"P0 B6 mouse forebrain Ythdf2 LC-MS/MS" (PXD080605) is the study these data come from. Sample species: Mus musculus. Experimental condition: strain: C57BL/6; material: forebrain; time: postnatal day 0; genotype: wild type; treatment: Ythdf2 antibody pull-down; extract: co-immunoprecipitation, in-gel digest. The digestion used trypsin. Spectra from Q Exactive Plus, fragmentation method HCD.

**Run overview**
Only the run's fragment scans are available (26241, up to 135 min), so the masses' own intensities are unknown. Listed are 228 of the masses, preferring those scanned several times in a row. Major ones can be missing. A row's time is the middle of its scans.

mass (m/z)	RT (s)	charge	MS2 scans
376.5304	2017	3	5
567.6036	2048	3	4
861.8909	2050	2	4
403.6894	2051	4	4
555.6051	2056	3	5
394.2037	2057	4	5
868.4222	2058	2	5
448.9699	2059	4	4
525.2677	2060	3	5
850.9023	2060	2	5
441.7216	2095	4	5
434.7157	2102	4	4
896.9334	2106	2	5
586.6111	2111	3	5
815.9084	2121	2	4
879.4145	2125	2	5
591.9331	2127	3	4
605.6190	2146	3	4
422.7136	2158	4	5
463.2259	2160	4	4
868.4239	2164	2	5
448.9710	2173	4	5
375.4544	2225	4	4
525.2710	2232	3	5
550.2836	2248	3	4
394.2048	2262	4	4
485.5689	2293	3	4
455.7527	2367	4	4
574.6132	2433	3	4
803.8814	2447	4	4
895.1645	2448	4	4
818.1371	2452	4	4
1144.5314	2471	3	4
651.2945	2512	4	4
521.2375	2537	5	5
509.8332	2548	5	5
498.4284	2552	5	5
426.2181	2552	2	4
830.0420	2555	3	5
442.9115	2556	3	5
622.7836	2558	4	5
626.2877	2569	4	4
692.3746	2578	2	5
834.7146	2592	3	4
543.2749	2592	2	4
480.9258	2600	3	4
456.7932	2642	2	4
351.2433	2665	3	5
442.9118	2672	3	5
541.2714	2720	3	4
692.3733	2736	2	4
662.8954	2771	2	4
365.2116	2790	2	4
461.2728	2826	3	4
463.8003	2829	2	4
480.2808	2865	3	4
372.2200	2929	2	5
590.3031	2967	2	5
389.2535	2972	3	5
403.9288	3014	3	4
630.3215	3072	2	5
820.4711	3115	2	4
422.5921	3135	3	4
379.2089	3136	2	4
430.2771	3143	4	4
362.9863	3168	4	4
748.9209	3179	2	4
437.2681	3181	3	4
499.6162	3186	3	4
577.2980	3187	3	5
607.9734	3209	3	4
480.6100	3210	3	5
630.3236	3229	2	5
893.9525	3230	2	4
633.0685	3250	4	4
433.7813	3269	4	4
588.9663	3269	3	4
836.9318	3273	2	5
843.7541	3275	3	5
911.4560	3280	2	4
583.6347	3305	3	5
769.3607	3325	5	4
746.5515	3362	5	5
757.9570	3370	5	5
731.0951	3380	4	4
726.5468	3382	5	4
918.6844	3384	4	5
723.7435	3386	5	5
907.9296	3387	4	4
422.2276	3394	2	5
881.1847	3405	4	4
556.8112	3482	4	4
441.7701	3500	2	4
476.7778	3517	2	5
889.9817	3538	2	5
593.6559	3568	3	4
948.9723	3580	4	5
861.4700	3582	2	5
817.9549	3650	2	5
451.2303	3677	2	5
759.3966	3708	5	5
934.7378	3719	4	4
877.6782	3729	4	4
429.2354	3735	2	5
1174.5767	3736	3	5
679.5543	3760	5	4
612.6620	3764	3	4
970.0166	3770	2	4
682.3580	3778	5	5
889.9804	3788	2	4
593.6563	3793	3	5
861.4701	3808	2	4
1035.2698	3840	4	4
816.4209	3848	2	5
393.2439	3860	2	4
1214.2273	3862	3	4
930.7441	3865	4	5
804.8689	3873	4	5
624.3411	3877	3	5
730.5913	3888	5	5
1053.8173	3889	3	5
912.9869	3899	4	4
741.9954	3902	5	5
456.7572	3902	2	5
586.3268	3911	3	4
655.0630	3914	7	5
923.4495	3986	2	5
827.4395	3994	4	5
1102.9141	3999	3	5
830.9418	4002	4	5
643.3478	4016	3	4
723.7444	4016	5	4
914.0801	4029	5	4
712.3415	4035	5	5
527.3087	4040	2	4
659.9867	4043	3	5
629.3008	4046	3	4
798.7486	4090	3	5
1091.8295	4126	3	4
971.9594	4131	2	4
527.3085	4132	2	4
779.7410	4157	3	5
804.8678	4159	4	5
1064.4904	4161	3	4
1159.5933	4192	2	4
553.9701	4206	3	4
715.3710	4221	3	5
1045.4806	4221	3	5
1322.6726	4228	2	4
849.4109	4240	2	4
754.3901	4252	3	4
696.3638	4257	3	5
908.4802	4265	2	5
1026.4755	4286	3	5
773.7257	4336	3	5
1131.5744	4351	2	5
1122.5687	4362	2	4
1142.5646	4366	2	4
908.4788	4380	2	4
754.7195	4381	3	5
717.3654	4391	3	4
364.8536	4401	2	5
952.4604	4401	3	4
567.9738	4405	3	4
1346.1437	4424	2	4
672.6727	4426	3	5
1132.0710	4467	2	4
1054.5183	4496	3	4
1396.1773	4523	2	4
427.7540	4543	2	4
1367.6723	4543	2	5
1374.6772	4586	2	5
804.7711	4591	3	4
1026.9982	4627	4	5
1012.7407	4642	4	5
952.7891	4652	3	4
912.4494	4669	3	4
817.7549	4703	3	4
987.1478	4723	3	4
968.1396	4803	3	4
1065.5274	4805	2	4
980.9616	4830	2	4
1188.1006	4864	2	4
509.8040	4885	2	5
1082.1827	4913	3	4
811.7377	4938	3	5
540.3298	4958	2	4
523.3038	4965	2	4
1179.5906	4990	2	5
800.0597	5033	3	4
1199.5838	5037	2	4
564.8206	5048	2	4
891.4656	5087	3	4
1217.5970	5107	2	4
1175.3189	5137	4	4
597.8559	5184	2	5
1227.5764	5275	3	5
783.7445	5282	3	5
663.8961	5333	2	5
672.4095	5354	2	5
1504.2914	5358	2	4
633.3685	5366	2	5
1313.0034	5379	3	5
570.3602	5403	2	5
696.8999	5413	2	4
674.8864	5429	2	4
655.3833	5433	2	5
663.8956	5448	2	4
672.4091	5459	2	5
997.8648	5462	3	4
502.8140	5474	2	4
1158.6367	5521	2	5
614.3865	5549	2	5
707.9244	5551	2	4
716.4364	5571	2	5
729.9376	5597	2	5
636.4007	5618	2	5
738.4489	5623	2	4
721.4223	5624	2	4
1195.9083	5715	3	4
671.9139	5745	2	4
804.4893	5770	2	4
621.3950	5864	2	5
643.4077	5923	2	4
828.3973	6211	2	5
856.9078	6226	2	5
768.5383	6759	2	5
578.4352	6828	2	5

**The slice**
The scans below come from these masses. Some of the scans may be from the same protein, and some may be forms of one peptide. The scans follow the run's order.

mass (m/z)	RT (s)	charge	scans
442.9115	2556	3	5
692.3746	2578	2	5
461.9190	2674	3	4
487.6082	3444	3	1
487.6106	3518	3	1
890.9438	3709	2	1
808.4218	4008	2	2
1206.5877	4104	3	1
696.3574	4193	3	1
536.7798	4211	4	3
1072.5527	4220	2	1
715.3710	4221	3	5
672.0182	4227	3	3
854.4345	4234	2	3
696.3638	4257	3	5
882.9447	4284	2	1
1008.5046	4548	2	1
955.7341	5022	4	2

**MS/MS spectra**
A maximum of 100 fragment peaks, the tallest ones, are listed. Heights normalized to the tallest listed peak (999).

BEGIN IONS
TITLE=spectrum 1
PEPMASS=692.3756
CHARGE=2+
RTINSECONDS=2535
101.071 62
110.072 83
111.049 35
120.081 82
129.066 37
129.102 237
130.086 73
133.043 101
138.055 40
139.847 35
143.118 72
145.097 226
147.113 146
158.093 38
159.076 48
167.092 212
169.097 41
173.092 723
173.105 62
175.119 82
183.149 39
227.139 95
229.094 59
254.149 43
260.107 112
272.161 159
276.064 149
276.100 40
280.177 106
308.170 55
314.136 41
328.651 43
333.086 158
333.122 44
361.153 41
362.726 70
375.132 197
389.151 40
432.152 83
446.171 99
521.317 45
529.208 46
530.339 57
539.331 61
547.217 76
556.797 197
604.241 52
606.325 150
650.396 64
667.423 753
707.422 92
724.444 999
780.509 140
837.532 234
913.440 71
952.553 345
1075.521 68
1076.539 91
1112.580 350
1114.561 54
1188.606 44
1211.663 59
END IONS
What each peak is: none
Candidate: unidentified

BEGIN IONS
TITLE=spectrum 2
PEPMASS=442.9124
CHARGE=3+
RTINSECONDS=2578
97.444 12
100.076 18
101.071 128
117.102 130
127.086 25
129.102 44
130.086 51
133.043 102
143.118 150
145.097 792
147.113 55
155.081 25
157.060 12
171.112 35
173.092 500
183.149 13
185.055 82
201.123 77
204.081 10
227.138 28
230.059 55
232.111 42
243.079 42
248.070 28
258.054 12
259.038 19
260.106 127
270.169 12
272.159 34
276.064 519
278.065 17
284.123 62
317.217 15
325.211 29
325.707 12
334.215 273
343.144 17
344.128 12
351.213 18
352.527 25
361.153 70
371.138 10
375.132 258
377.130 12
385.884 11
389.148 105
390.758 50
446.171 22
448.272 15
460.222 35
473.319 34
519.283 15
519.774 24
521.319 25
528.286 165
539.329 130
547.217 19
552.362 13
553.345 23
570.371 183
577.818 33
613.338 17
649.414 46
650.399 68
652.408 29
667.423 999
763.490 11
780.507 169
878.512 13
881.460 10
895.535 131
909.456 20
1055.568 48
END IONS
What each peak is: {"y1 +K": 147.113, "y3 +GL": 317.217, "y4 +R": 473.319, "y5 +P": 570.371, "y6 +P": 667.423, "y6++": 334.215, "y7 +I": 780.507, "y7++": 390.758, "y8 +D": 895.535, "y8++": 448.272, "y9 +C[+57.0215]": 1055.568, "y9++": 528.286, "y9+++": 352.527, "y10++ +V": 577.818, "y11++ +A": 613.338, "b2 +TA": 173.092, "b3 +V": 272.159, "b5 +C[+57.0215]D": 547.217, "y1-H2O": 129.102, "y1-NH3": 130.086, "y5-NH3": 553.345, "y6-NH3": 650.399, "y8-NH3": 878.512, "y9-H2O++": 519.283, "y9-NH3++": 519.774, "b2-H2O": 155.081, "a2": 145.097, "int. AV-CO": 143.118, "int. AV": 171.112, "int. VC[+57.0215]-CO": 232.111, "int. C[+57.0215]D-CO": 248.070, "int. VC[+57.0215]": 260.106, "int. C[+57.0215]D": 276.064, "int. PPR": 351.213, "int. VC[+57.0215]D": 375.132, "int. C[+57.0215]DI": 389.148, "int. AVC[+57.0215]D": 446.171, "int. PPRGL": 521.319, "imm(C(cam))": 133.043}
Candidate: TAVC[+57.0215]DIPPRGLK 99%
Protein: Tubulin beta-2A chain (Tubb2a, Q7TMM9) (or a close relative)

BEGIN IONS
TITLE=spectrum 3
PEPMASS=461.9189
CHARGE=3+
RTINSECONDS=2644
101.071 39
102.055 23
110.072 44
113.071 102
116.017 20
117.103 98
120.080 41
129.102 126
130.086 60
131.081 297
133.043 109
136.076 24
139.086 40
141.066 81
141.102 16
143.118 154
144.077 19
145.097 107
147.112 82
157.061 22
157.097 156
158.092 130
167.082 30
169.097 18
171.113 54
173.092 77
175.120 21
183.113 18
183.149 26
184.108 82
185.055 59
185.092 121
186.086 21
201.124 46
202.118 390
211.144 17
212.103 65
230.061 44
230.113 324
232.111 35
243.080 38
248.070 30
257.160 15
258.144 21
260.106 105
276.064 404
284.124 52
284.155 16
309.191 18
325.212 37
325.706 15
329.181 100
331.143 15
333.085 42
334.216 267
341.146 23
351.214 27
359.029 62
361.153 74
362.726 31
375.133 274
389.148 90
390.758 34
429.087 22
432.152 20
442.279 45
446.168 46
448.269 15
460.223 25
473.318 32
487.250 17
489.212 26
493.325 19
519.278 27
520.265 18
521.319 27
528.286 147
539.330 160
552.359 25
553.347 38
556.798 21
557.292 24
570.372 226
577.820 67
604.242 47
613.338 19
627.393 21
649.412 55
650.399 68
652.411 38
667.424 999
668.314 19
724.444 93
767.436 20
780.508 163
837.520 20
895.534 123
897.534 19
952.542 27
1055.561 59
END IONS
Relative to scan 2, this peptide measures about 57.02 Da heavier. Shared peaks include scan 2's y7, y7++, y8, y8++, y9, y9++, y10++ and y11++. Moved by the same mass: that scan's b2 to 230.113, b3 to 329.181, b5 to 604.242.
What each peak is: {"y1 +K": 147.112, "y4 +RGL": 473.318, "y5 +P": 570.372, "y6 +P": 667.424, "y6++": 334.216, "y7 +I": 780.508, "y7++": 390.758, "y8 +D": 895.534, "y8++": 448.269, "y9 +C[+57.0215]": 1055.561, "y9++": 528.286, "y10++ +V": 577.820, "y11++ +A": 613.338, "b2 +[+57.0215]-TA": 230.113, "b3 +V": 329.181, "b4 +C[+57.0215]": 489.212, "b5 +D": 604.242, "y1-H2O": 129.102, "y1-NH3": 130.086, "y5-NH3": 553.347, "y6-NH3": 650.399, "y6-NH3++": 325.706, "y9-H2O++": 519.278, "b2-H2O": 212.103, "a1": 131.081, "a2": 202.118, "int. AV-CO": 143.118, "int. AV": 171.113, "int. IP-CO": 183.149, "int. IP": 211.144, "int. VC[+57.0215]-CO": 232.111, "int. C[+57.0215]D-CO": 248.070, "int. VC[+57.0215]": 260.106, "int. C[+57.0215]D": 276.064, "int. AVC[+57.0215]": 331.143, "int. PPR": 351.214, "int. VC[+57.0215]D": 375.133, "int. C[+57.0215]DI": 389.148, "int. AVC[+57.0215]D": 446.168, "int. PPRGL": 521.319, "imm(C(cam))": 133.043}
Candidate: [+57.0215]-TAVC[+57.0215]DIPPRGLK 90%
Protein: Tubulin beta-2A chain (Tubb2a, Q7TMM9) (or a close relative)

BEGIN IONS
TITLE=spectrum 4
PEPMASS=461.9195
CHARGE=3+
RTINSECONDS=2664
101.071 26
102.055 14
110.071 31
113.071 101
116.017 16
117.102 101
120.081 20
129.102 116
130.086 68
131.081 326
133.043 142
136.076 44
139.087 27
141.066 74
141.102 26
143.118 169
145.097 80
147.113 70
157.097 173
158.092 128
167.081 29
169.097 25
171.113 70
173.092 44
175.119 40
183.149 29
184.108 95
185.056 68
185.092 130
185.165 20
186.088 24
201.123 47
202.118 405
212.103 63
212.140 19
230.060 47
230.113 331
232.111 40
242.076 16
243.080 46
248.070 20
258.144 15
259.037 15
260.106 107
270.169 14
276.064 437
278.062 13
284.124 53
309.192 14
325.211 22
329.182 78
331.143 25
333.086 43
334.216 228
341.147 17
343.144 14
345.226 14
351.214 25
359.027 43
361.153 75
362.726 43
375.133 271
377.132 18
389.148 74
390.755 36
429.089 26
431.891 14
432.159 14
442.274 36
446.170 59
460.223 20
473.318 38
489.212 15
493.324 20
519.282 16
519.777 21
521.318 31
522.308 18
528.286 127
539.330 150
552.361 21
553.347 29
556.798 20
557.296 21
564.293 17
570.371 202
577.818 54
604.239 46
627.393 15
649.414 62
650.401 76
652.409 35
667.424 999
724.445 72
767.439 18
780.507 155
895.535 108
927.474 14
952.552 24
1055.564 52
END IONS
The same precursor as scan 3 and at about the same time. Recurring here: that scan's y6, y6++, y7, y7++, y8, y9, y9++ and y10++.
What each peak is: {"y1 +K": 147.113, "y4 +RGL": 473.318, "y5 +P": 570.371, "y6 +P": 667.424, "y6++": 334.216, "y7 +I": 780.507, "y7++": 390.755, "y8 +D": 895.535, "y9 +C[+57.0215]": 1055.564, "y9++": 528.286, "y10++ +V": 577.818, "b2 +[+57.0215]-TA": 230.113, "b3 +V": 329.182, "b4 +C[+57.0215]": 489.212, "b5 +D": 604.239, "y1-H2O": 129.102, "y1-NH3": 130.086, "y5-NH3": 553.347, "y6-NH3": 650.401, "y9-H2O++": 519.282, "y9-NH3++": 519.777, "b2-H2O": 212.103, "a1": 131.081, "a2": 202.118, "int. AV-CO": 143.118, "int. AV": 171.113, "int. VC[+57.0215]-CO": 232.111, "int. C[+57.0215]D-CO": 248.070, "int. VC[+57.0215]": 260.106, "int. C[+57.0215]D": 276.064, "int. AVC[+57.0215]": 331.143, "int. PPR": 351.214, "int. VC[+57.0215]D": 375.133, "int. C[+57.0215]DI": 389.148, "int. AVC[+57.0215]D": 446.170, "int. PPRGL": 521.318, "imm(C(cam))": 133.043}
Candidate: [+57.0215]-TAVC[+57.0215]DIPPRGLK 70%; or something else 30%
Protein: Tubulin beta-2A chain (Tubb2a, Q7TMM9) (or a close relative), if the peptide is right

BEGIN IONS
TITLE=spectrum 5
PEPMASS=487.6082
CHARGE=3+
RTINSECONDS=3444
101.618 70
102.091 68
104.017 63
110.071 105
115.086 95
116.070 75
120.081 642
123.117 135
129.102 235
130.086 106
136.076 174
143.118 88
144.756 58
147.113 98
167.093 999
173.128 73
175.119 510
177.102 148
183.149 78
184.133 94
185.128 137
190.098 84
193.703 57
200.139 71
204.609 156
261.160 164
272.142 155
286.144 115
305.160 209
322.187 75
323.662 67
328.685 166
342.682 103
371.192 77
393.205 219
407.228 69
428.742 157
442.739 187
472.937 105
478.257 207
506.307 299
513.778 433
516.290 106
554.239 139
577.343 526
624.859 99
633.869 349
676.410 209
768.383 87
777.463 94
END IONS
What each peak is: {"y1 +R": 175.119, "y2 +F": 322.187, "y4 +AI": 506.307, "y5 +A": 577.343, "y6 +V": 676.410, "y7 +T": 777.463, "y11++": 633.869, "b3++ +[+57.0215]-HGR": 204.609, "b4++ +Y": 286.144, "b5++ +L": 342.682, "b6++ +T": 393.205, "b7++ +V": 442.739, "b8++ +A": 478.257, "b9++ +A": 513.778, "y2-NH3": 305.160, "y11-H2O++": 624.859, "b4-NH3": 554.239, "b6-NH3": 768.383, "a1": 167.093, "int. AI": 185.128, "int. IF": 261.160, "imm(H)": 110.071, "imm(F)": 120.081, "imm(Y)": 136.076}
Candidate: [+57.0215]-HGRYLTVAAIFR 45%; or H[+57.0215]GRYLTVAAIFR 30%; or something else 25%
The doubt is over which residue is modified.
Protein: Tubulin beta-2A chain (Tubb2a, Q7TMM9) (or a close relative), if the peptide is right

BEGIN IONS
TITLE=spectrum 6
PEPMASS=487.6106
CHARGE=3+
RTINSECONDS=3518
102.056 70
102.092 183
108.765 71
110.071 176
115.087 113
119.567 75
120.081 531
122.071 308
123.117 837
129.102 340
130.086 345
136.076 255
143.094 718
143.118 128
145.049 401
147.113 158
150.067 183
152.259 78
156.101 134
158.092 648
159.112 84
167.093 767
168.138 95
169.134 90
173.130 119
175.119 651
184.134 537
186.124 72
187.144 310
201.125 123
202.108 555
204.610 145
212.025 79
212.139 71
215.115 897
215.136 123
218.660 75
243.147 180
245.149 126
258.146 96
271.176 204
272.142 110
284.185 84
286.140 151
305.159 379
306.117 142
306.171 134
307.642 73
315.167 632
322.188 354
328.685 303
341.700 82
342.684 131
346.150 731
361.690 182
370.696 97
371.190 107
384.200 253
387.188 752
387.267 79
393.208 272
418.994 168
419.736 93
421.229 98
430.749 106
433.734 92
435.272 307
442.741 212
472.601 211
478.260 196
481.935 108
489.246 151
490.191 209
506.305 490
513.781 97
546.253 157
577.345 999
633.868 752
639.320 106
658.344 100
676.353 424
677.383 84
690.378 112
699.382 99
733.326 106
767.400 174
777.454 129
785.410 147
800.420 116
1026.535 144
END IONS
What each peak is: {"y1 +R": 175.119, "y2 +F": 322.188, "y3 +I": 435.272, "y4 +A": 506.305, "y5 +A": 577.345, "y7 +TV": 777.454, "y11++": 633.868, "b3++ +H[+57.0215]GR": 204.610, "b4++ +Y": 286.140, "b5++ +L": 342.684, "b6 +T": 785.410, "b6++": 393.208, "b7++ +V": 442.741, "b8++ +A": 478.260, "b9 +A": 1026.535, "b9++": 513.781, "y1-NH3": 158.092, "y2-NH3": 305.159, "y4-NH3++": 245.149, "b6-H2O": 767.400, "b6-H2O++": 384.200, "b7-H2O++": 433.734, "a1": 167.093, "parent-NH3+++": 481.935, "imm(H)": 110.071, "imm(F)": 120.081, "imm(Y)": 136.076}
Candidate: H[+57.0215]GRYLTVAAIFR 50%; or [+57.0215]-HGRYLTVAAIFR 20%; or something else 30%
The doubt is over which residue is modified.
Protein: Tubulin beta-2A chain (Tubb2a, Q7TMM9) (or a close relative), if the peptide is right

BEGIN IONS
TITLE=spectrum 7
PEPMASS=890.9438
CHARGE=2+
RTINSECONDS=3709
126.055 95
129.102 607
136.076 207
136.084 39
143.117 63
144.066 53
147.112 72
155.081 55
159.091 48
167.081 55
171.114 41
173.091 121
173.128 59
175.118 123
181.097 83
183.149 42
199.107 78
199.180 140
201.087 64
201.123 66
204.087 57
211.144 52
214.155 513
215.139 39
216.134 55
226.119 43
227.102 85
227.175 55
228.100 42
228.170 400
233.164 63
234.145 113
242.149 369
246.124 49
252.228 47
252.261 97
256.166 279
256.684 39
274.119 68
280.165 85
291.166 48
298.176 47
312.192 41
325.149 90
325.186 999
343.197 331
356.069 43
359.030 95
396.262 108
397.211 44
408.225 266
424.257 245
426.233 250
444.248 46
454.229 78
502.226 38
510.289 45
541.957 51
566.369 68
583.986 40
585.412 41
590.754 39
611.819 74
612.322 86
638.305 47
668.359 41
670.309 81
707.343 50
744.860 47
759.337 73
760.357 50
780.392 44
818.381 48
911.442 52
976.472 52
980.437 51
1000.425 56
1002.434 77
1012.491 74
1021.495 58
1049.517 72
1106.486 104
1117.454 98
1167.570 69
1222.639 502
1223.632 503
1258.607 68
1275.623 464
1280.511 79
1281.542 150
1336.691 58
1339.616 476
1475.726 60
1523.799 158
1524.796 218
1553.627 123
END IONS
What each peak is: {"y1 +K": 147.112, "y2 +S": 234.145, "y11": 1339.616, "y11++": 670.309, "b2 +[+57.0215]-AL": 242.149, "b3 +T": 343.197, "b6 +VPE": 668.359, "y1-H2O": 129.102, "y2-H2O": 216.134, "y9-CH4SO": 1049.517, "y11-CH4SO": 1275.623, "y13-CH4SO": 1475.726, "b3-H2O": 325.186, "b4-H2O": 424.257, "a2": 214.155, "int. TVP-H2O": 280.165, "int. TVP": 298.176}
Candidate: [+57.0215]-ALTVPELTQQM[+15.9949]FDSK 70%; or something else 30%
Protein: Tubulin beta-2A chain (Tubb2a, Q7TMM9) (or a close relative), if the peptide is right

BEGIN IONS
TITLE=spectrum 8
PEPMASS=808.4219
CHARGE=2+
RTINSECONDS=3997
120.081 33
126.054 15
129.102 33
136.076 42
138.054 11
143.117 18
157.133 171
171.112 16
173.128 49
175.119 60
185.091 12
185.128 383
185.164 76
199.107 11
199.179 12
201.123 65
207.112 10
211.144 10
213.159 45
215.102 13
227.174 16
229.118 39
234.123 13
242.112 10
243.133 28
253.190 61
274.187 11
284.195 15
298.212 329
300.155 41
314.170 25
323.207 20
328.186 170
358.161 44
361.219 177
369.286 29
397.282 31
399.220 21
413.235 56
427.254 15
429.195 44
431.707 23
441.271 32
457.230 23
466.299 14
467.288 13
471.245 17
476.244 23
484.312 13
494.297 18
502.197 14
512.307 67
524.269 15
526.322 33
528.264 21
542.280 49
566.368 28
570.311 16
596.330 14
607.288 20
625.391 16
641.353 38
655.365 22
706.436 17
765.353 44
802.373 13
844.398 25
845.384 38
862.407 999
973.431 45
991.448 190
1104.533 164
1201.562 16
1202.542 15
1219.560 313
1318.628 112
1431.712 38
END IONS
What each peak is: {"y1 +R": 175.119, "y2 +V": 274.187, "y3 +S": 361.219, "y4 +D": 476.244, "y5 +M": 607.288, "y7 +GT": 765.353, "y8 +P": 862.407, "y8++": 431.707, "y9 +E": 991.448, "y10 +L": 1104.533, "y11 +D": 1219.560, "y12 +V": 1318.628, "y13 +L": 1431.712, "b2 +AI": 185.128, "b3 +L": 298.212, "b4 +V": 397.282, "b5 +D": 512.307, "b6 +L": 625.391, "y8-H2O": 844.398, "y8-NH3": 845.384, "y9-H2O": 973.431, "y11-NH3": 1202.542, "b5-H2O": 494.297, "a2": 157.133, "a4": 369.286, "a5": 484.312, "int. LV-CO": 185.164, "int. IL-CO": 199.179, "int. DL-CO": 201.123, "int. LV": 213.159, "int. VD": 215.102, "int. IL": 227.174, "int. DL": 229.118, "int. LE": 243.133, "int. LVD": 328.186, "int. DLE": 358.161, "int. ILVD": 441.271, "int. VDLE": 457.230, "int. PGTMD": 502.197}
Candidate: AILVDLEPGTMDSVR 99%
Protein: Tubulin beta-2A chain (Tubb2a, Q7TMM9) (or a close relative)

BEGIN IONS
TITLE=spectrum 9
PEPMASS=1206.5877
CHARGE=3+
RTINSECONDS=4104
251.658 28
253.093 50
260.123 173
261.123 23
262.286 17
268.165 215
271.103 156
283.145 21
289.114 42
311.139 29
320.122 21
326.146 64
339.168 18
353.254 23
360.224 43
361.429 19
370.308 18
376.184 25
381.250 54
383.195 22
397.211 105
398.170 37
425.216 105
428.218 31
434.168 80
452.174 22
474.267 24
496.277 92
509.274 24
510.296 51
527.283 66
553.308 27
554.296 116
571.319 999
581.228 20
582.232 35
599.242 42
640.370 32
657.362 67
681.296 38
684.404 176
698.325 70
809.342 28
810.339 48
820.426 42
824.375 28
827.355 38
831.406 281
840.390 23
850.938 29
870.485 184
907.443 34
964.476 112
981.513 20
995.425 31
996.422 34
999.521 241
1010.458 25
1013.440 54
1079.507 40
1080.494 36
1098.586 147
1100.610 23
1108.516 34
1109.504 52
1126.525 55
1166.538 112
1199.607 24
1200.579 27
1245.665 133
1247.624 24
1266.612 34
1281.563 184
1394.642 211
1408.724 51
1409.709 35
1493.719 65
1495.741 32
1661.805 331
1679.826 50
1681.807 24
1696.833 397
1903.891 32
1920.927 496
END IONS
What each peak is: {"y3 +NVK": 360.224, "y4 +N": 474.267, "y5 +P": 571.319, "y6 +I": 684.404, "y7 +W": 870.485, "y8 +E": 999.521, "y9 +V": 1098.586, "y10 +F": 1245.665, "y11 +Y": 1408.724, "y14 +NSS": 1696.833, "y5-NH3": 554.296, "y8-H2O": 981.513, "parent-H2O+++": 1200.579, "int. NSS-H2O": 271.103, "int. YF-CO": 283.145, "int. NSS": 289.114, "int. YF": 311.139, "int. PNN": 326.146, "int. FVE": 376.184, "int. SYF": 398.170, "int. PNNV": 425.216, "int. NSSY": 452.174}
Candidate: MSMKEVDEQM[+15.9949]LNVQNKNSSYFVEWIPNNVK 50%; or MSM[+15.9949]KEVDEQMLNVQNKNSSYFVEWIPNNVK 25%; or M[+15.9949]SMKEVDEQMLNVQNKNSSYFVEWIPNNVK 15%
The doubt is over which residue is modified.
Protein: Tubulin beta-2A chain (Tubb2a, Q7TMM9) (or a close relative)

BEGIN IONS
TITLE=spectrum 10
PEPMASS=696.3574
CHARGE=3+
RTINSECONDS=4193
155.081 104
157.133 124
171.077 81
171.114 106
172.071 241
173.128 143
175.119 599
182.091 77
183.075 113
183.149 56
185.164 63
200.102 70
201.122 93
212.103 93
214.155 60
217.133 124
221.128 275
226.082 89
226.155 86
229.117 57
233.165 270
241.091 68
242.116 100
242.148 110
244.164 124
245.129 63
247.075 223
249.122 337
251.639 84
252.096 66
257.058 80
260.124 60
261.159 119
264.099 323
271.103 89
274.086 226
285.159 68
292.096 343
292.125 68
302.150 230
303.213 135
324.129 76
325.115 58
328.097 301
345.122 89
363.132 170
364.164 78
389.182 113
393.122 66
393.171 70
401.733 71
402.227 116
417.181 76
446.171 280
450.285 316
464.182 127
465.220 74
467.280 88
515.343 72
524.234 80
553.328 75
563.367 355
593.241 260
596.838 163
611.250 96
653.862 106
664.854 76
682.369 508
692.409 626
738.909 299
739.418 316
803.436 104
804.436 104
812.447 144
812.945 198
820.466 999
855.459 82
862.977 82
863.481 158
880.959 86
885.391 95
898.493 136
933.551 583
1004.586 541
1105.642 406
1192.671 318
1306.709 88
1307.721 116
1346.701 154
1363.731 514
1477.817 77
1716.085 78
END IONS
What each peak is: {"y1 +R": 175.119, "y2 +K": 303.213, "y3 +F": 450.285, "y4 +L": 563.367, "y5 +E": 692.409, "y6 +Q": 820.466, "y7 +I": 933.551, "y7++": 467.280, "y8 +A": 1004.586, "y9 +T": 1105.642, "y9++": 553.328, "y10 +S": 1192.671, "y10++": 596.838, "y11 +N": 1306.709, "y11++": 653.862, "y12 +G": 1363.731, "y12++": 682.369, "y13++ +I": 738.909, "y14++ +F": 812.447, "y15++ +T": 862.977, "y16++ +A": 898.493, "b2 +[+57.0215]-M[+15.9949]S": 292.096, "b3 +A": 363.132, "b4 +T": 464.182, "b5 +F": 611.250, "y3-NH3++": 217.133, "y6-NH3": 803.436, "y6-H2O++": 401.733, "y6-NH3++": 402.227, "y12-NH3": 1346.701, "b2-H2O": 274.086, "b3-H2O": 345.122, "b4-H2O": 446.171, "b5-H2O": 593.241, "a2": 264.099, "int. IG": 171.114, "int. GN": 172.071, "int. IQ-CO": 214.155, "int. TF-CO": 221.128, "int. FI-CO": 233.165, "int. SAT-H2O": 242.116, "int. IQ": 242.148, "int. TF": 249.122, "int. SAT": 260.124, "int. FI": 261.159, "y6-NH3 13C": 804.436, "y14++ 13C": 812.945, "y15++ 13C": 863.481, "y11 13C": 1307.721}
Candidate: [+57.0215]-M[+15.9949]SATFIGNSTAIQELFKR 70%; or something else 30%
Protein: Tubulin beta-2A chain (Tubb2a, Q7TMM9) (or a close relative), if the peptide is right

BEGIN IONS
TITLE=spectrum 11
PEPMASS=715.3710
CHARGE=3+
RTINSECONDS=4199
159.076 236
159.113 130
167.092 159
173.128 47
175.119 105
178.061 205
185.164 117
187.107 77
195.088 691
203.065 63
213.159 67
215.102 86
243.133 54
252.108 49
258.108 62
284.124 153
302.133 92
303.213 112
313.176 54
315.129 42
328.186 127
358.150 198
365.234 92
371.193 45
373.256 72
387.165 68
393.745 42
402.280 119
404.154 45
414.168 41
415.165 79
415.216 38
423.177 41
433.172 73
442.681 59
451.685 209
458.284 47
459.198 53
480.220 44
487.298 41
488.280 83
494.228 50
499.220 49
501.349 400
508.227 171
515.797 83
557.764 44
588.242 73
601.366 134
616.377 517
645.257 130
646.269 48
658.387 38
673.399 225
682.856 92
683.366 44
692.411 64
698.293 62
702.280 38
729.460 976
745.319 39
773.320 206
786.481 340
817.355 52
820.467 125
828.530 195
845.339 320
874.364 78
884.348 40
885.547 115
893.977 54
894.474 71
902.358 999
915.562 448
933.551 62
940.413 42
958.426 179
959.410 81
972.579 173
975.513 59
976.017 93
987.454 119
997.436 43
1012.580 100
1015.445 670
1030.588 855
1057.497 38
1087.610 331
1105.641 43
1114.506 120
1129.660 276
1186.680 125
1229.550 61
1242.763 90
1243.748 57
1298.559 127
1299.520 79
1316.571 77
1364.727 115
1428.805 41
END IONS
What each peak is: {"y2 +RK": 303.213, "y3 +V": 402.280, "y4 +V": 501.349, "y5 +D": 616.377, "y6 +L": 729.460, "y6++": 365.234, "y7 +V": 828.530, "y8 +S": 915.562, "y8++": 458.284, "y9 +D": 1030.588, "y9++": 515.797, "y10 +V": 1129.660, "y16++": 893.977, "y17++ +Y": 975.513, "b2 +GH": 195.088, "b3 +Y": 358.150, "b4 +T": 459.198, "b5 +E[+57.0215]": 645.257, "b6 +G": 702.280, "b7 +A": 773.320, "b7++": 387.165, "b8 +E": 902.358, "b8++": 451.685, "b9 +L": 1015.445, "b9++": 508.227, "b10 +V": 1114.506, "b10++": 557.764, "b11 +D": 1229.550, "b12 +S": 1316.571, "y9-H2O": 1012.580, "b8-H2O": 884.348, "b8-H2O++": 442.681, "b9-H2O": 997.436, "b9-H2O++": 499.220, "b12-H2O": 1298.559, "a2": 167.092, "a8": 874.364, "a9": 987.454, "int. SV-CO": 159.113, "int. LV-CO": 185.164, "int. SV": 187.107, "int. DS": 203.065, "int. LV": 213.159, "int. VD": 215.102, "int. EL": 243.133, "int. GAE": 258.108, "int. VDS-H2O": 284.124, "int. VDS": 302.133, "int. E[+57.0215]GA": 315.129, "int. LVD": 328.186, "int. GAEL": 371.193, "int. LVDS": 415.216, "int. HYTE[+57.0215]": 588.242, "y16++ 13C": 894.474, "y17++ 13C": 976.017}
Candidate: GHYTE[+57.0215]GAELVDSVLDVVRK 55%; or GHYTEGAE[+57.0215]LVDSVLDVVRK 15%; or something else 30%
The doubt is over which residue is modified.
Protein: Tubulin beta-2A chain (Tubb2a, Q7TMM9) (or a close relative), if the peptide is right

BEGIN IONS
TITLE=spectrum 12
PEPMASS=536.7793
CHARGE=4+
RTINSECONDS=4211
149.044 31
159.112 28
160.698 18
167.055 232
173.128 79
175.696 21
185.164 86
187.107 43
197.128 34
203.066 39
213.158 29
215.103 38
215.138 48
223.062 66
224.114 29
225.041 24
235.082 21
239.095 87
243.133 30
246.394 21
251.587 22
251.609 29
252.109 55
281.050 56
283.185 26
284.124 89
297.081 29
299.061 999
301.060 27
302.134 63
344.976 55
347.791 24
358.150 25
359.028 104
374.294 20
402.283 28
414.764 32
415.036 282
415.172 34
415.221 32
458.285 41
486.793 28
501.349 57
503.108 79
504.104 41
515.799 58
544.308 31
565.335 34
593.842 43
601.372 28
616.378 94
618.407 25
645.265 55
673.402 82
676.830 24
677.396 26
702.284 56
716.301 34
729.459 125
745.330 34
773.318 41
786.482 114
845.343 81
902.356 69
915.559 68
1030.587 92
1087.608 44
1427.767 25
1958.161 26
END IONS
What each peak is: {"y3 +VRK": 402.283, "y4 +V": 501.349, "y5 +D": 616.378, "y6 +L": 729.459, "y7++ +V": 414.764, "y8 +S": 915.559, "y8++": 458.285, "y9 +D": 1030.587, "y9++": 515.799, "y10++ +V": 565.335, "b2 +[+57.0215]-GH": 252.109, "b3 +Y": 415.172, "b5 +TE": 645.265, "b6 +G": 702.284, "b7 +A": 773.318, "b8 +E": 902.356, "y12-H2O++": 677.396, "a2": 224.114, "a7": 745.330, "int. VDS-H2O": 284.124, "int. VDS": 302.134, "int. LVDS": 415.221}
Candidate: [+57.0215]-GHYTEGAELVDSVLDVVRK 60%; or GH[+57.0215]YTEGAELVDSVLDVVRK 15%; or something else 25%
The doubt is over which residue is modified.
Protein: Tubulin beta-2A chain (Tubb2a, Q7TMM9) (or a close relative), if the peptide is right

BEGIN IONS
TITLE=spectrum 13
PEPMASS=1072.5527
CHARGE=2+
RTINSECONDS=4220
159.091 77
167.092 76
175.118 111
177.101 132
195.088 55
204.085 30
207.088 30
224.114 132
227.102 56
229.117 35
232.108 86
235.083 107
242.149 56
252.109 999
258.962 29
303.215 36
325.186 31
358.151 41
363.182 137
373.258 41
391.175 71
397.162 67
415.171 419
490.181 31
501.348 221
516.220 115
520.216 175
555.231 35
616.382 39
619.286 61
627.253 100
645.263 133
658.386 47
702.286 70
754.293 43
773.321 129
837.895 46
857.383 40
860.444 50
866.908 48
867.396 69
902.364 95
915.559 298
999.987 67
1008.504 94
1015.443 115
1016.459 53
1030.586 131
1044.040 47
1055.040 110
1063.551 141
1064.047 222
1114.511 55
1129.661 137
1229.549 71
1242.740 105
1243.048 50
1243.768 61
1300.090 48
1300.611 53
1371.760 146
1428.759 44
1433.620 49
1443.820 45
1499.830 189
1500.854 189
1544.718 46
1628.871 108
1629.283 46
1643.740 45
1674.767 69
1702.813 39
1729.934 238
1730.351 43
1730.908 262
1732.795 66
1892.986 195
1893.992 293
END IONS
What each peak is: {"y2 +RK": 303.215, "y4 +VV": 501.348, "y5 +D": 616.382, "y8 +SVL": 915.559, "y9 +D": 1030.586, "y10 +V": 1129.661, "y11 +L": 1242.740, "y12 +E": 1371.760, "y14 +GA": 1499.830, "y15 +E": 1628.871, "y16 +T": 1729.934, "y17 +Y": 1892.986, "y18++ +H[+57.0215]": 1044.040, "b2 +GH[+57.0215]": 252.109, "b3 +Y": 415.171, "b4 +T": 516.220, "b5 +E": 645.263, "b6 +G": 702.286, "b7 +A": 773.321, "b8 +E": 902.364, "b9 +L": 1015.443, "b10 +V": 1114.511, "b11 +D": 1229.549, "b15": 1643.740, "b3-H2O": 397.162, "b5-H2O": 627.253, "a2": 224.114, "parent-H2O++": 1063.551, "parent-NH3++": 1064.047, "int. LD": 229.117, "int. H[+57.0215]Y": 358.151, "y17 13C": 1893.992}
Candidate: GH[+57.0215]YTEGAELVDSVLDVVRK 45%; or [+57.0215]-GHYTEGAELVDSVLDVVRK 30%; or something else 25%
The doubt is over which residue is modified.
Protein: Tubulin beta-2A chain (Tubb2a, Q7TMM9) (or a close relative), if the peptide is right

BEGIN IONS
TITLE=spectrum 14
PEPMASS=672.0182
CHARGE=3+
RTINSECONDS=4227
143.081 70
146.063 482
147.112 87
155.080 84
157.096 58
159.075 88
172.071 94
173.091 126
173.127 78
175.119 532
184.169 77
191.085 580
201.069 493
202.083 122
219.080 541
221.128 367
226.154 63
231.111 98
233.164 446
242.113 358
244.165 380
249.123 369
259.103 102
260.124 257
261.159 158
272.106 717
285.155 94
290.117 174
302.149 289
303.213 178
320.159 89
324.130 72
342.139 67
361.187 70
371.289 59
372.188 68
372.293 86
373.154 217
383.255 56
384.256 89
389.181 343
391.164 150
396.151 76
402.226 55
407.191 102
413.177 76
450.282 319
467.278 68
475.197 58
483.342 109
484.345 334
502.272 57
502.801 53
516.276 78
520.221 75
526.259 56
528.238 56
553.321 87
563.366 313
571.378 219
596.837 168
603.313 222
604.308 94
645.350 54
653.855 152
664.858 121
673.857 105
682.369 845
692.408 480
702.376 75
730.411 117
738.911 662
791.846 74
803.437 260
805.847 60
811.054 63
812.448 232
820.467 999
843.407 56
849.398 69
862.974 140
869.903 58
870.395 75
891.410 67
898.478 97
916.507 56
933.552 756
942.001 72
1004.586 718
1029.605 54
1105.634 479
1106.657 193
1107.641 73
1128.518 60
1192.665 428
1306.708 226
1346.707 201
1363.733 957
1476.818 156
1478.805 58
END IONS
What each peak is: {"y1 +R": 175.119, "y2 +K": 303.213, "y3 +F": 450.282, "y4 +L": 563.366, "y5 +E": 692.408, "y6 +Q": 820.467, "y7 +I": 933.552, "y7++": 467.278, "y8 +A": 1004.586, "y8++": 502.801, "y9 +T": 1105.634, "y9++": 553.321, "y10 +S": 1192.665, "y10++": 596.837, "y11 +N": 1306.708, "y11++": 653.855, "y12 +G": 1363.733, "y12++": 682.369, "y13 +I": 1476.818, "y13++": 738.911, "y14++ +F": 812.448, "y15++ +T": 862.974, "y17++ +SA": 942.001, "b2 +MS": 219.080, "b3 +A": 290.117, "b4 +T": 391.164, "y6-NH3": 803.437, "y6-NH3++": 402.226, "y11-NH3++": 645.350, "y12-NH3": 1346.707, "y12-NH3++": 673.857, "b2-H2O": 201.069, "b3-H2O": 272.106, "b4-H2O": 373.154, "b5-H2O": 520.221, "b9-H2O": 891.410, "a2": 191.085, "int. AT-H2O": 155.080, "int. SA": 159.075, "int. GN": 172.071, "int. AT": 173.091, "int. NS": 202.083, "int. TF-CO": 221.128, "int. TF-H2O": 231.111, "int. FI-CO": 233.164, "int. SAT-H2O": 242.113, "int. TF": 249.123, "int. GNS": 259.103, "int. SAT": 260.124, "int. FI": 261.159, "int. IGN": 285.155, "int. ATF-H2O": 302.149, "int. ATF": 320.159, "int. IGNS": 372.188, "int. SATF": 407.191}
Candidate: MSATFIGNSTAIQELFKR 98%
Protein: Tubulin beta-2A chain (Tubb2a, Q7TMM9) (or a close relative)

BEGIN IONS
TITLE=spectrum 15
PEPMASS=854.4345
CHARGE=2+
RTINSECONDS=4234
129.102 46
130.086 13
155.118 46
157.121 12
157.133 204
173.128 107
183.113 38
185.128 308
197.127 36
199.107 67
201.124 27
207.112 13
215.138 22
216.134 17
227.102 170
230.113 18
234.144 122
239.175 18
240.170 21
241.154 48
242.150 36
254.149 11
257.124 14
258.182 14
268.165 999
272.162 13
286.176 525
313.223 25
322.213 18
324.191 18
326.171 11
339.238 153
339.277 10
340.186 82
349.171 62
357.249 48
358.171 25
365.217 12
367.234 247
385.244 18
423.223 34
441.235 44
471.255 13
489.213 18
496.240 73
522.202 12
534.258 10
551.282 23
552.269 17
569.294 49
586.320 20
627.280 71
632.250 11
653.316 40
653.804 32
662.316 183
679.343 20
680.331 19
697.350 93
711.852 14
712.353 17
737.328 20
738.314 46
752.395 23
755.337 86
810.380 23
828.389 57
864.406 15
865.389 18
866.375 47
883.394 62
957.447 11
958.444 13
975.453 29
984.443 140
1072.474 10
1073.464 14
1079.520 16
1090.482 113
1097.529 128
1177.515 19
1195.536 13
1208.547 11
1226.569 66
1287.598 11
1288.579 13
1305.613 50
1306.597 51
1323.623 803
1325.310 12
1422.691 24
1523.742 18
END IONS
What each peak is: {"y2 +SK": 234.144, "y3 +D": 349.171, "y4 +F": 496.240, "y5 +M": 627.280, "y6 +Q": 755.337, "y7 +Q": 883.394, "y8 +T": 984.443, "y9 +L": 1097.529, "y10 +E": 1226.569, "y11 +P": 1323.623, "y11++": 662.316, "y12 +V": 1422.691, "y12++": 711.852, "y13 +T": 1523.742, "b2 +AL": 185.128, "b3 +T": 286.176, "b4 +V": 385.244, "y1-H2O": 129.102, "y1-NH3": 130.086, "y2-H2O": 216.134, "y6-H2O": 737.328, "y6-NH3": 738.314, "y7-H2O": 865.389, "y7-NH3": 866.375, "y9-H2O": 1079.520, "y11-H2O": 1305.613, "y11-NH3": 1306.597, "y11-H2O++": 653.316, "y11-NH3++": 653.804, "b3-H2O": 268.165, "b4-H2O": 367.234, "a2": 157.133, "a3": 258.182, "a4": 357.249, "int. TV-CO": 173.128, "int. TV-H2O": 183.113, "int. VP": 197.127, "int. PE-CO": 199.107, "int. TV": 201.124, "int. LT": 215.138, "int. PE": 227.102, "int. TQ": 230.113, "int. QQ": 257.124, "int. VPE": 326.171, "int. PEL": 340.186, "int. TQQ": 358.171, "int. PELT": 441.235, "int. LTQQ": 471.255, "int. TQQM": 489.213, "int. QMFD": 522.202, "int. PELTQ": 569.294, "int. PELTQQ": 697.350, "y12++ 13C": 712.353}
Candidate: ALTVPELTQQMFDSK 99%
Protein: Tubulin beta-2A chain (Tubb2a, Q7TMM9) (or a close relative)

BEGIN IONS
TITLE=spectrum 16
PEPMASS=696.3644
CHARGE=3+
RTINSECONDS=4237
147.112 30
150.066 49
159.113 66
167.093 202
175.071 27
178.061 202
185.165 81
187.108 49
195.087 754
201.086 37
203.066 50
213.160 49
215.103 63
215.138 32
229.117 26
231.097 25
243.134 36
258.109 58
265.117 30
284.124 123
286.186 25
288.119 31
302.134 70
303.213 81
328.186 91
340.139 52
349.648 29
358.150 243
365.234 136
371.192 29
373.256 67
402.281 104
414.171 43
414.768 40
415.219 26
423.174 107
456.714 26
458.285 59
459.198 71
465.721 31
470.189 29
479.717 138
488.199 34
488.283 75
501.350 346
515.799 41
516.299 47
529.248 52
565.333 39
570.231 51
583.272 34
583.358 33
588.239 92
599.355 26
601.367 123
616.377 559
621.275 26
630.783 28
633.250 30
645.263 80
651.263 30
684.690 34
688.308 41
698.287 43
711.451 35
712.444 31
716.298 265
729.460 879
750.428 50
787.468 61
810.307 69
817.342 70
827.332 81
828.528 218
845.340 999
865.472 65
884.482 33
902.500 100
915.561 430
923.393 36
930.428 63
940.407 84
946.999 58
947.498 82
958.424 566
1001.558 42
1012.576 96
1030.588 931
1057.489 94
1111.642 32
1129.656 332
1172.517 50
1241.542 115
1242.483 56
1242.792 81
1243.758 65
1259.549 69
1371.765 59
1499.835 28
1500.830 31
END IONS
What each peak is: {"y1 +K": 147.112, "y2 +R": 303.213, "y3 +V": 402.281, "y4 +V": 501.350, "y5 +D": 616.377, "y6 +L": 729.460, "y6++": 365.234, "y7 +V": 828.528, "y7++": 414.768, "y8 +S": 915.561, "y8++": 458.285, "y9 +D": 1030.588, "y9++": 515.799, "y10 +V": 1129.656, "y10++": 565.333, "y14": 1499.835, "y14++": 750.428, "y16++ +TE": 865.472, "y17++ +Y": 946.999, "b2 +GH": 195.087, "b3 +Y": 358.150, "b4 +T": 459.198, "b5 +E": 588.239, "b6 +G": 645.263, "b7 +A": 716.298, "b8 +E": 845.340, "b8++": 423.174, "b9 +L": 958.424, "b9++": 479.717, "b10 +V": 1057.489, "b10++": 529.248, "b11 +D": 1172.517, "b12 +S": 1259.549, "y2-NH3": 286.186, "y5-NH3": 599.355, "y6-H2O": 711.451, "y9-H2O": 1012.576, "y10-H2O": 1111.642, "b3-H2O": 340.139, "b5-H2O": 570.231, "b7-H2O": 698.287, "b7-H2O++": 349.648, "b8-H2O": 827.332, "b8-H2O++": 414.171, "b9-H2O": 940.407, "b12-H2O": 1241.542, "b12-H2O++": 621.275, "a2": 167.093, "a7": 688.308, "a8": 817.342, "a9": 930.428, "int. SV-CO": 159.113, "int. DS-CO": 175.071, "int. LV-CO": 185.165, "int. SV": 187.108, "int. AE": 201.086, "int. DS": 203.066, "int. LV": 213.160, "int. VD": 215.103, "int. EL-CO": 215.138, "int. LD": 229.117, "int. TE": 231.097, "int. EL": 243.134, "int. EGA": 258.109, "int. YT": 265.117, "int. VDS-H2O": 284.124, "int. TEG": 288.119, "int. VDS": 302.134, "int. LVD": 328.186, "int. GAEL": 371.192, "int. LVDS": 415.219, "y9++ 13C": 516.299, "y17++ 13C": 947.498, "y14 13C": 1500.830}
Candidate: GHYTEGAELVDSVLDVVRK 99%
Protein: Tubulin beta-2A chain (Tubb2a, Q7TMM9) (or a close relative)

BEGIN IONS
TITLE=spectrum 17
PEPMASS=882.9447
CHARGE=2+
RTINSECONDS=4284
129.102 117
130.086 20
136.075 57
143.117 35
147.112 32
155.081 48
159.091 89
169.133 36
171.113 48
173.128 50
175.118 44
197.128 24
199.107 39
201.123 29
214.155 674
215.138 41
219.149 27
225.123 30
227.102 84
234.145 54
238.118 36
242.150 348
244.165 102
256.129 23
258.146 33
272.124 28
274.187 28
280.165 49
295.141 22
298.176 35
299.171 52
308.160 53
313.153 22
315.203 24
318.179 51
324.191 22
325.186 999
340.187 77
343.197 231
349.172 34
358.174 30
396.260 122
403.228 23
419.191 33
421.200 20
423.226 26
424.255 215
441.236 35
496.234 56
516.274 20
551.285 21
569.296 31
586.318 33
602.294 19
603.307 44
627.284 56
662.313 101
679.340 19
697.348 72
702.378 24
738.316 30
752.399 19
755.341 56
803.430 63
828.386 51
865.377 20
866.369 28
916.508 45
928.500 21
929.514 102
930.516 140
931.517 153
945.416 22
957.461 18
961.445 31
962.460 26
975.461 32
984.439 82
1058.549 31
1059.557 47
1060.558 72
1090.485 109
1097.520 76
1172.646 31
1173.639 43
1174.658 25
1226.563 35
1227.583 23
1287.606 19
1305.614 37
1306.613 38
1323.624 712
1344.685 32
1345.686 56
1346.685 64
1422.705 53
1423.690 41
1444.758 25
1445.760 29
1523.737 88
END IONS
Relative to scan 15, this peptide measures about 57.02 Da heavier. Shared peaks include that scan's y6, y8, y9, y10, y11, y11++, y12 and y13. Shifted by that mass: scan 15's b2 to 242.150, b3 to 343.197.
What each peak is: {"y1 +K": 147.112, "y2 +S": 234.145, "y3 +D": 349.172, "y4 +F": 496.234, "y5 +M": 627.284, "y6 +Q": 755.341, "y8 +TQ": 984.439, "y9 +L": 1097.520, "y10 +E": 1226.563, "y11 +P": 1323.624, "y11++": 662.313, "y12 +V": 1422.705, "y13 +T": 1523.737, "b2 +[+57.0215]-AL": 242.150, "b3 +T": 343.197, "y1-H2O": 129.102, "y1-NH3": 130.086, "y6-NH3": 738.316, "y7-H2O": 865.377, "y7-NH3": 866.369, "y11-H2O": 1305.614, "y11-NH3": 1306.613, "b3-H2O": 325.186, "b4-H2O": 424.255, "a2": 214.155, "a3": 315.203, "int. VP-CO": 169.133, "int. TV-CO": 173.128, "int. VP": 197.128, "int. PE-CO": 199.107, "int. TV": 201.123, "int. LT": 215.138, "int. PE": 227.102, "int. TVP-H2O": 280.165, "int. TVP": 298.176, "int. PEL": 340.187, "int. TQQ": 358.174, "int. PELT": 441.236, "int. PELTQ": 569.296, "int. PELTQQ": 697.348}
Candidate: [+57.0215]-ALTVPELTQQMFDSK 70%; or something else 30%
Protein: Tubulin beta-2A chain (Tubb2a, Q7TMM9) (or a close relative), if the peptide is right

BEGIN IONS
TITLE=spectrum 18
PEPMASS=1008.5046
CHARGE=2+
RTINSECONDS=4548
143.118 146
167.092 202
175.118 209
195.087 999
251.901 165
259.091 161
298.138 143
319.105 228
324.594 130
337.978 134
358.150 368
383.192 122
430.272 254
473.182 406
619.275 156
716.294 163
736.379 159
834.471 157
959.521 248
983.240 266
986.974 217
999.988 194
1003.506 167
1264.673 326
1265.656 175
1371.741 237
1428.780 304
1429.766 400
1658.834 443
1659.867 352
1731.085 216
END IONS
What each peak is: {"y1 +R": 175.118, "y8": 959.521, "y12": 1371.741, "y13 +G": 1428.780, "y15 +TE": 1658.834, "b2 +GH": 195.087, "b3 +Y": 358.150, "b7": 716.294, "a2": 167.092, "parent-NH3++": 999.988}
Candidate: GHYTEGAELVDSVLD[+57.0215]VVR 15%; or GHYTEGAELVD[+57.0215]SVLDVVR 10%; or something else 75%
The doubt is over which residue is modified.
Protein: Tubulin beta-2A chain (Tubb2a, Q7TMM9) (or a close relative), if the peptide is right

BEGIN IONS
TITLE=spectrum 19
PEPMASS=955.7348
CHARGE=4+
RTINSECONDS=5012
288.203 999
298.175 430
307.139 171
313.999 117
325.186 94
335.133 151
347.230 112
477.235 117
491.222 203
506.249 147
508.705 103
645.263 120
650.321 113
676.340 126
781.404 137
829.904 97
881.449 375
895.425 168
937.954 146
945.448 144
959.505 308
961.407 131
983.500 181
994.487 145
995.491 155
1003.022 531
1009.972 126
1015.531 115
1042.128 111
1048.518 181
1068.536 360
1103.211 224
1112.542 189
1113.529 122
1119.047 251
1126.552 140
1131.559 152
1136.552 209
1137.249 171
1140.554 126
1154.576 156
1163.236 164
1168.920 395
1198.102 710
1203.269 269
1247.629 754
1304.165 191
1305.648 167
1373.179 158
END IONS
What each peak is: {"y2 +LR": 288.203, "y15++": 881.449, "y17++ +GV": 959.505, "y18++ +S": 1003.022, "y19++ +M": 1068.536, "y20++ +T": 1119.047, "y21++ +A": 1154.576, "y22++ +S": 1198.102, "y23++ +V": 1247.629, "y24++ +L": 1304.165, "y29+++": 1048.518, "y31+++ +TY": 1136.552, "y32+++ +P": 1168.920, "y18-NH3++": 994.487, "b3-H2O": 298.175}
Candidate: LTTPTYGDLNHLVSATMSGVTTC[+57.0215]LRFPGQLNADLR 90%
Protein: Tubulin beta-2A chain (Tubb2a, Q7TMM9) (or a close relative)

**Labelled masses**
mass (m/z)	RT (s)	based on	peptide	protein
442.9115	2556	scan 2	TAVC[+57.0215]DIPPRGLK	Tubb2a (or a close relative)
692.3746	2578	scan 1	no label	-
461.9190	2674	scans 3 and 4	[+57.0215]-TAVC[+57.0215]DIPPRGLK	Tubb2a (or a close relative)
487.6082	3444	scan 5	[+57.0215]-HGRYLTVAAIFR (only a guess)	Tubb2a (or a close relative), if the peptide is right
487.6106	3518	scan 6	H[+57.0215]GRYLTVAAIFR (uncertain)	Tubb2a (or a close relative), if the peptide is right
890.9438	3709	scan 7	[+57.0215]-ALTVPELTQQM[+15.9949]FDSK (uncertain)	Tubb2a (or a close relative), if the peptide is right
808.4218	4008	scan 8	AILVDLEPGTMDSVR	Tubb2a (or a close relative)
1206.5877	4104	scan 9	MSMKEVDEQM[+15.9949]LNVQNKNSSYFVEWIPNNVK (site uncertain)	Tubb2a (or a close relative)
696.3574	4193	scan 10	[+57.0215]-M[+15.9949]SATFIGNSTAIQELFKR (uncertain)	Tubb2a (or a close relative), if the peptide is right
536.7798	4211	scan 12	[+57.0215]-GHYTEGAELVDSVLDVVRK (uncertain)	Tubb2a (or a close relative), if the peptide is right
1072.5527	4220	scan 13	GH[+57.0215]YTEGAELVDSVLDVVRK (only a guess)	Tubb2a (or a close relative), if the peptide is right
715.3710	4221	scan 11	GHYTE[+57.0215]GAELVDSVLDVVRK (uncertain)	Tubb2a (or a close relative), if the peptide is right
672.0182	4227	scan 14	MSATFIGNSTAIQELFKR	Tubb2a (or a close relative)
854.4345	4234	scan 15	ALTVPELTQQMFDSK	Tubb2a (or a close relative)
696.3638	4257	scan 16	GHYTEGAELVDSVLDVVRK	Tubb2a (or a close relative)
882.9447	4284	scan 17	[+57.0215]-ALTVPELTQQMFDSK (uncertain)	Tubb2a (or a close relative), if the peptide is right
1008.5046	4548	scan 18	GHYTEGAELVDSVLD[+57.0215]VVR (only a guess)	Tubb2a (or a close relative), if the peptide is right
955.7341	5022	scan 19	LTTPTYGDLNHLVSATMSGVTTC[+57.0215]LRFPGQLNADLR	Tubb2a (or a close relative)

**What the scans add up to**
- Scans 2, 3, 8, 9, 14, 15, 16 and 19: 7 peptides of Tubulin beta-2A chain (Tubb2a, Q7TMM9). These scans cover residues 63-77, 104-122, 217-251, 283-297 and 321-380 of its 445 residues. Each could also come from a close relative. Scans 4, 5, 6, 7, 10, 11, 12, 13, 17 and 18 may belong here too.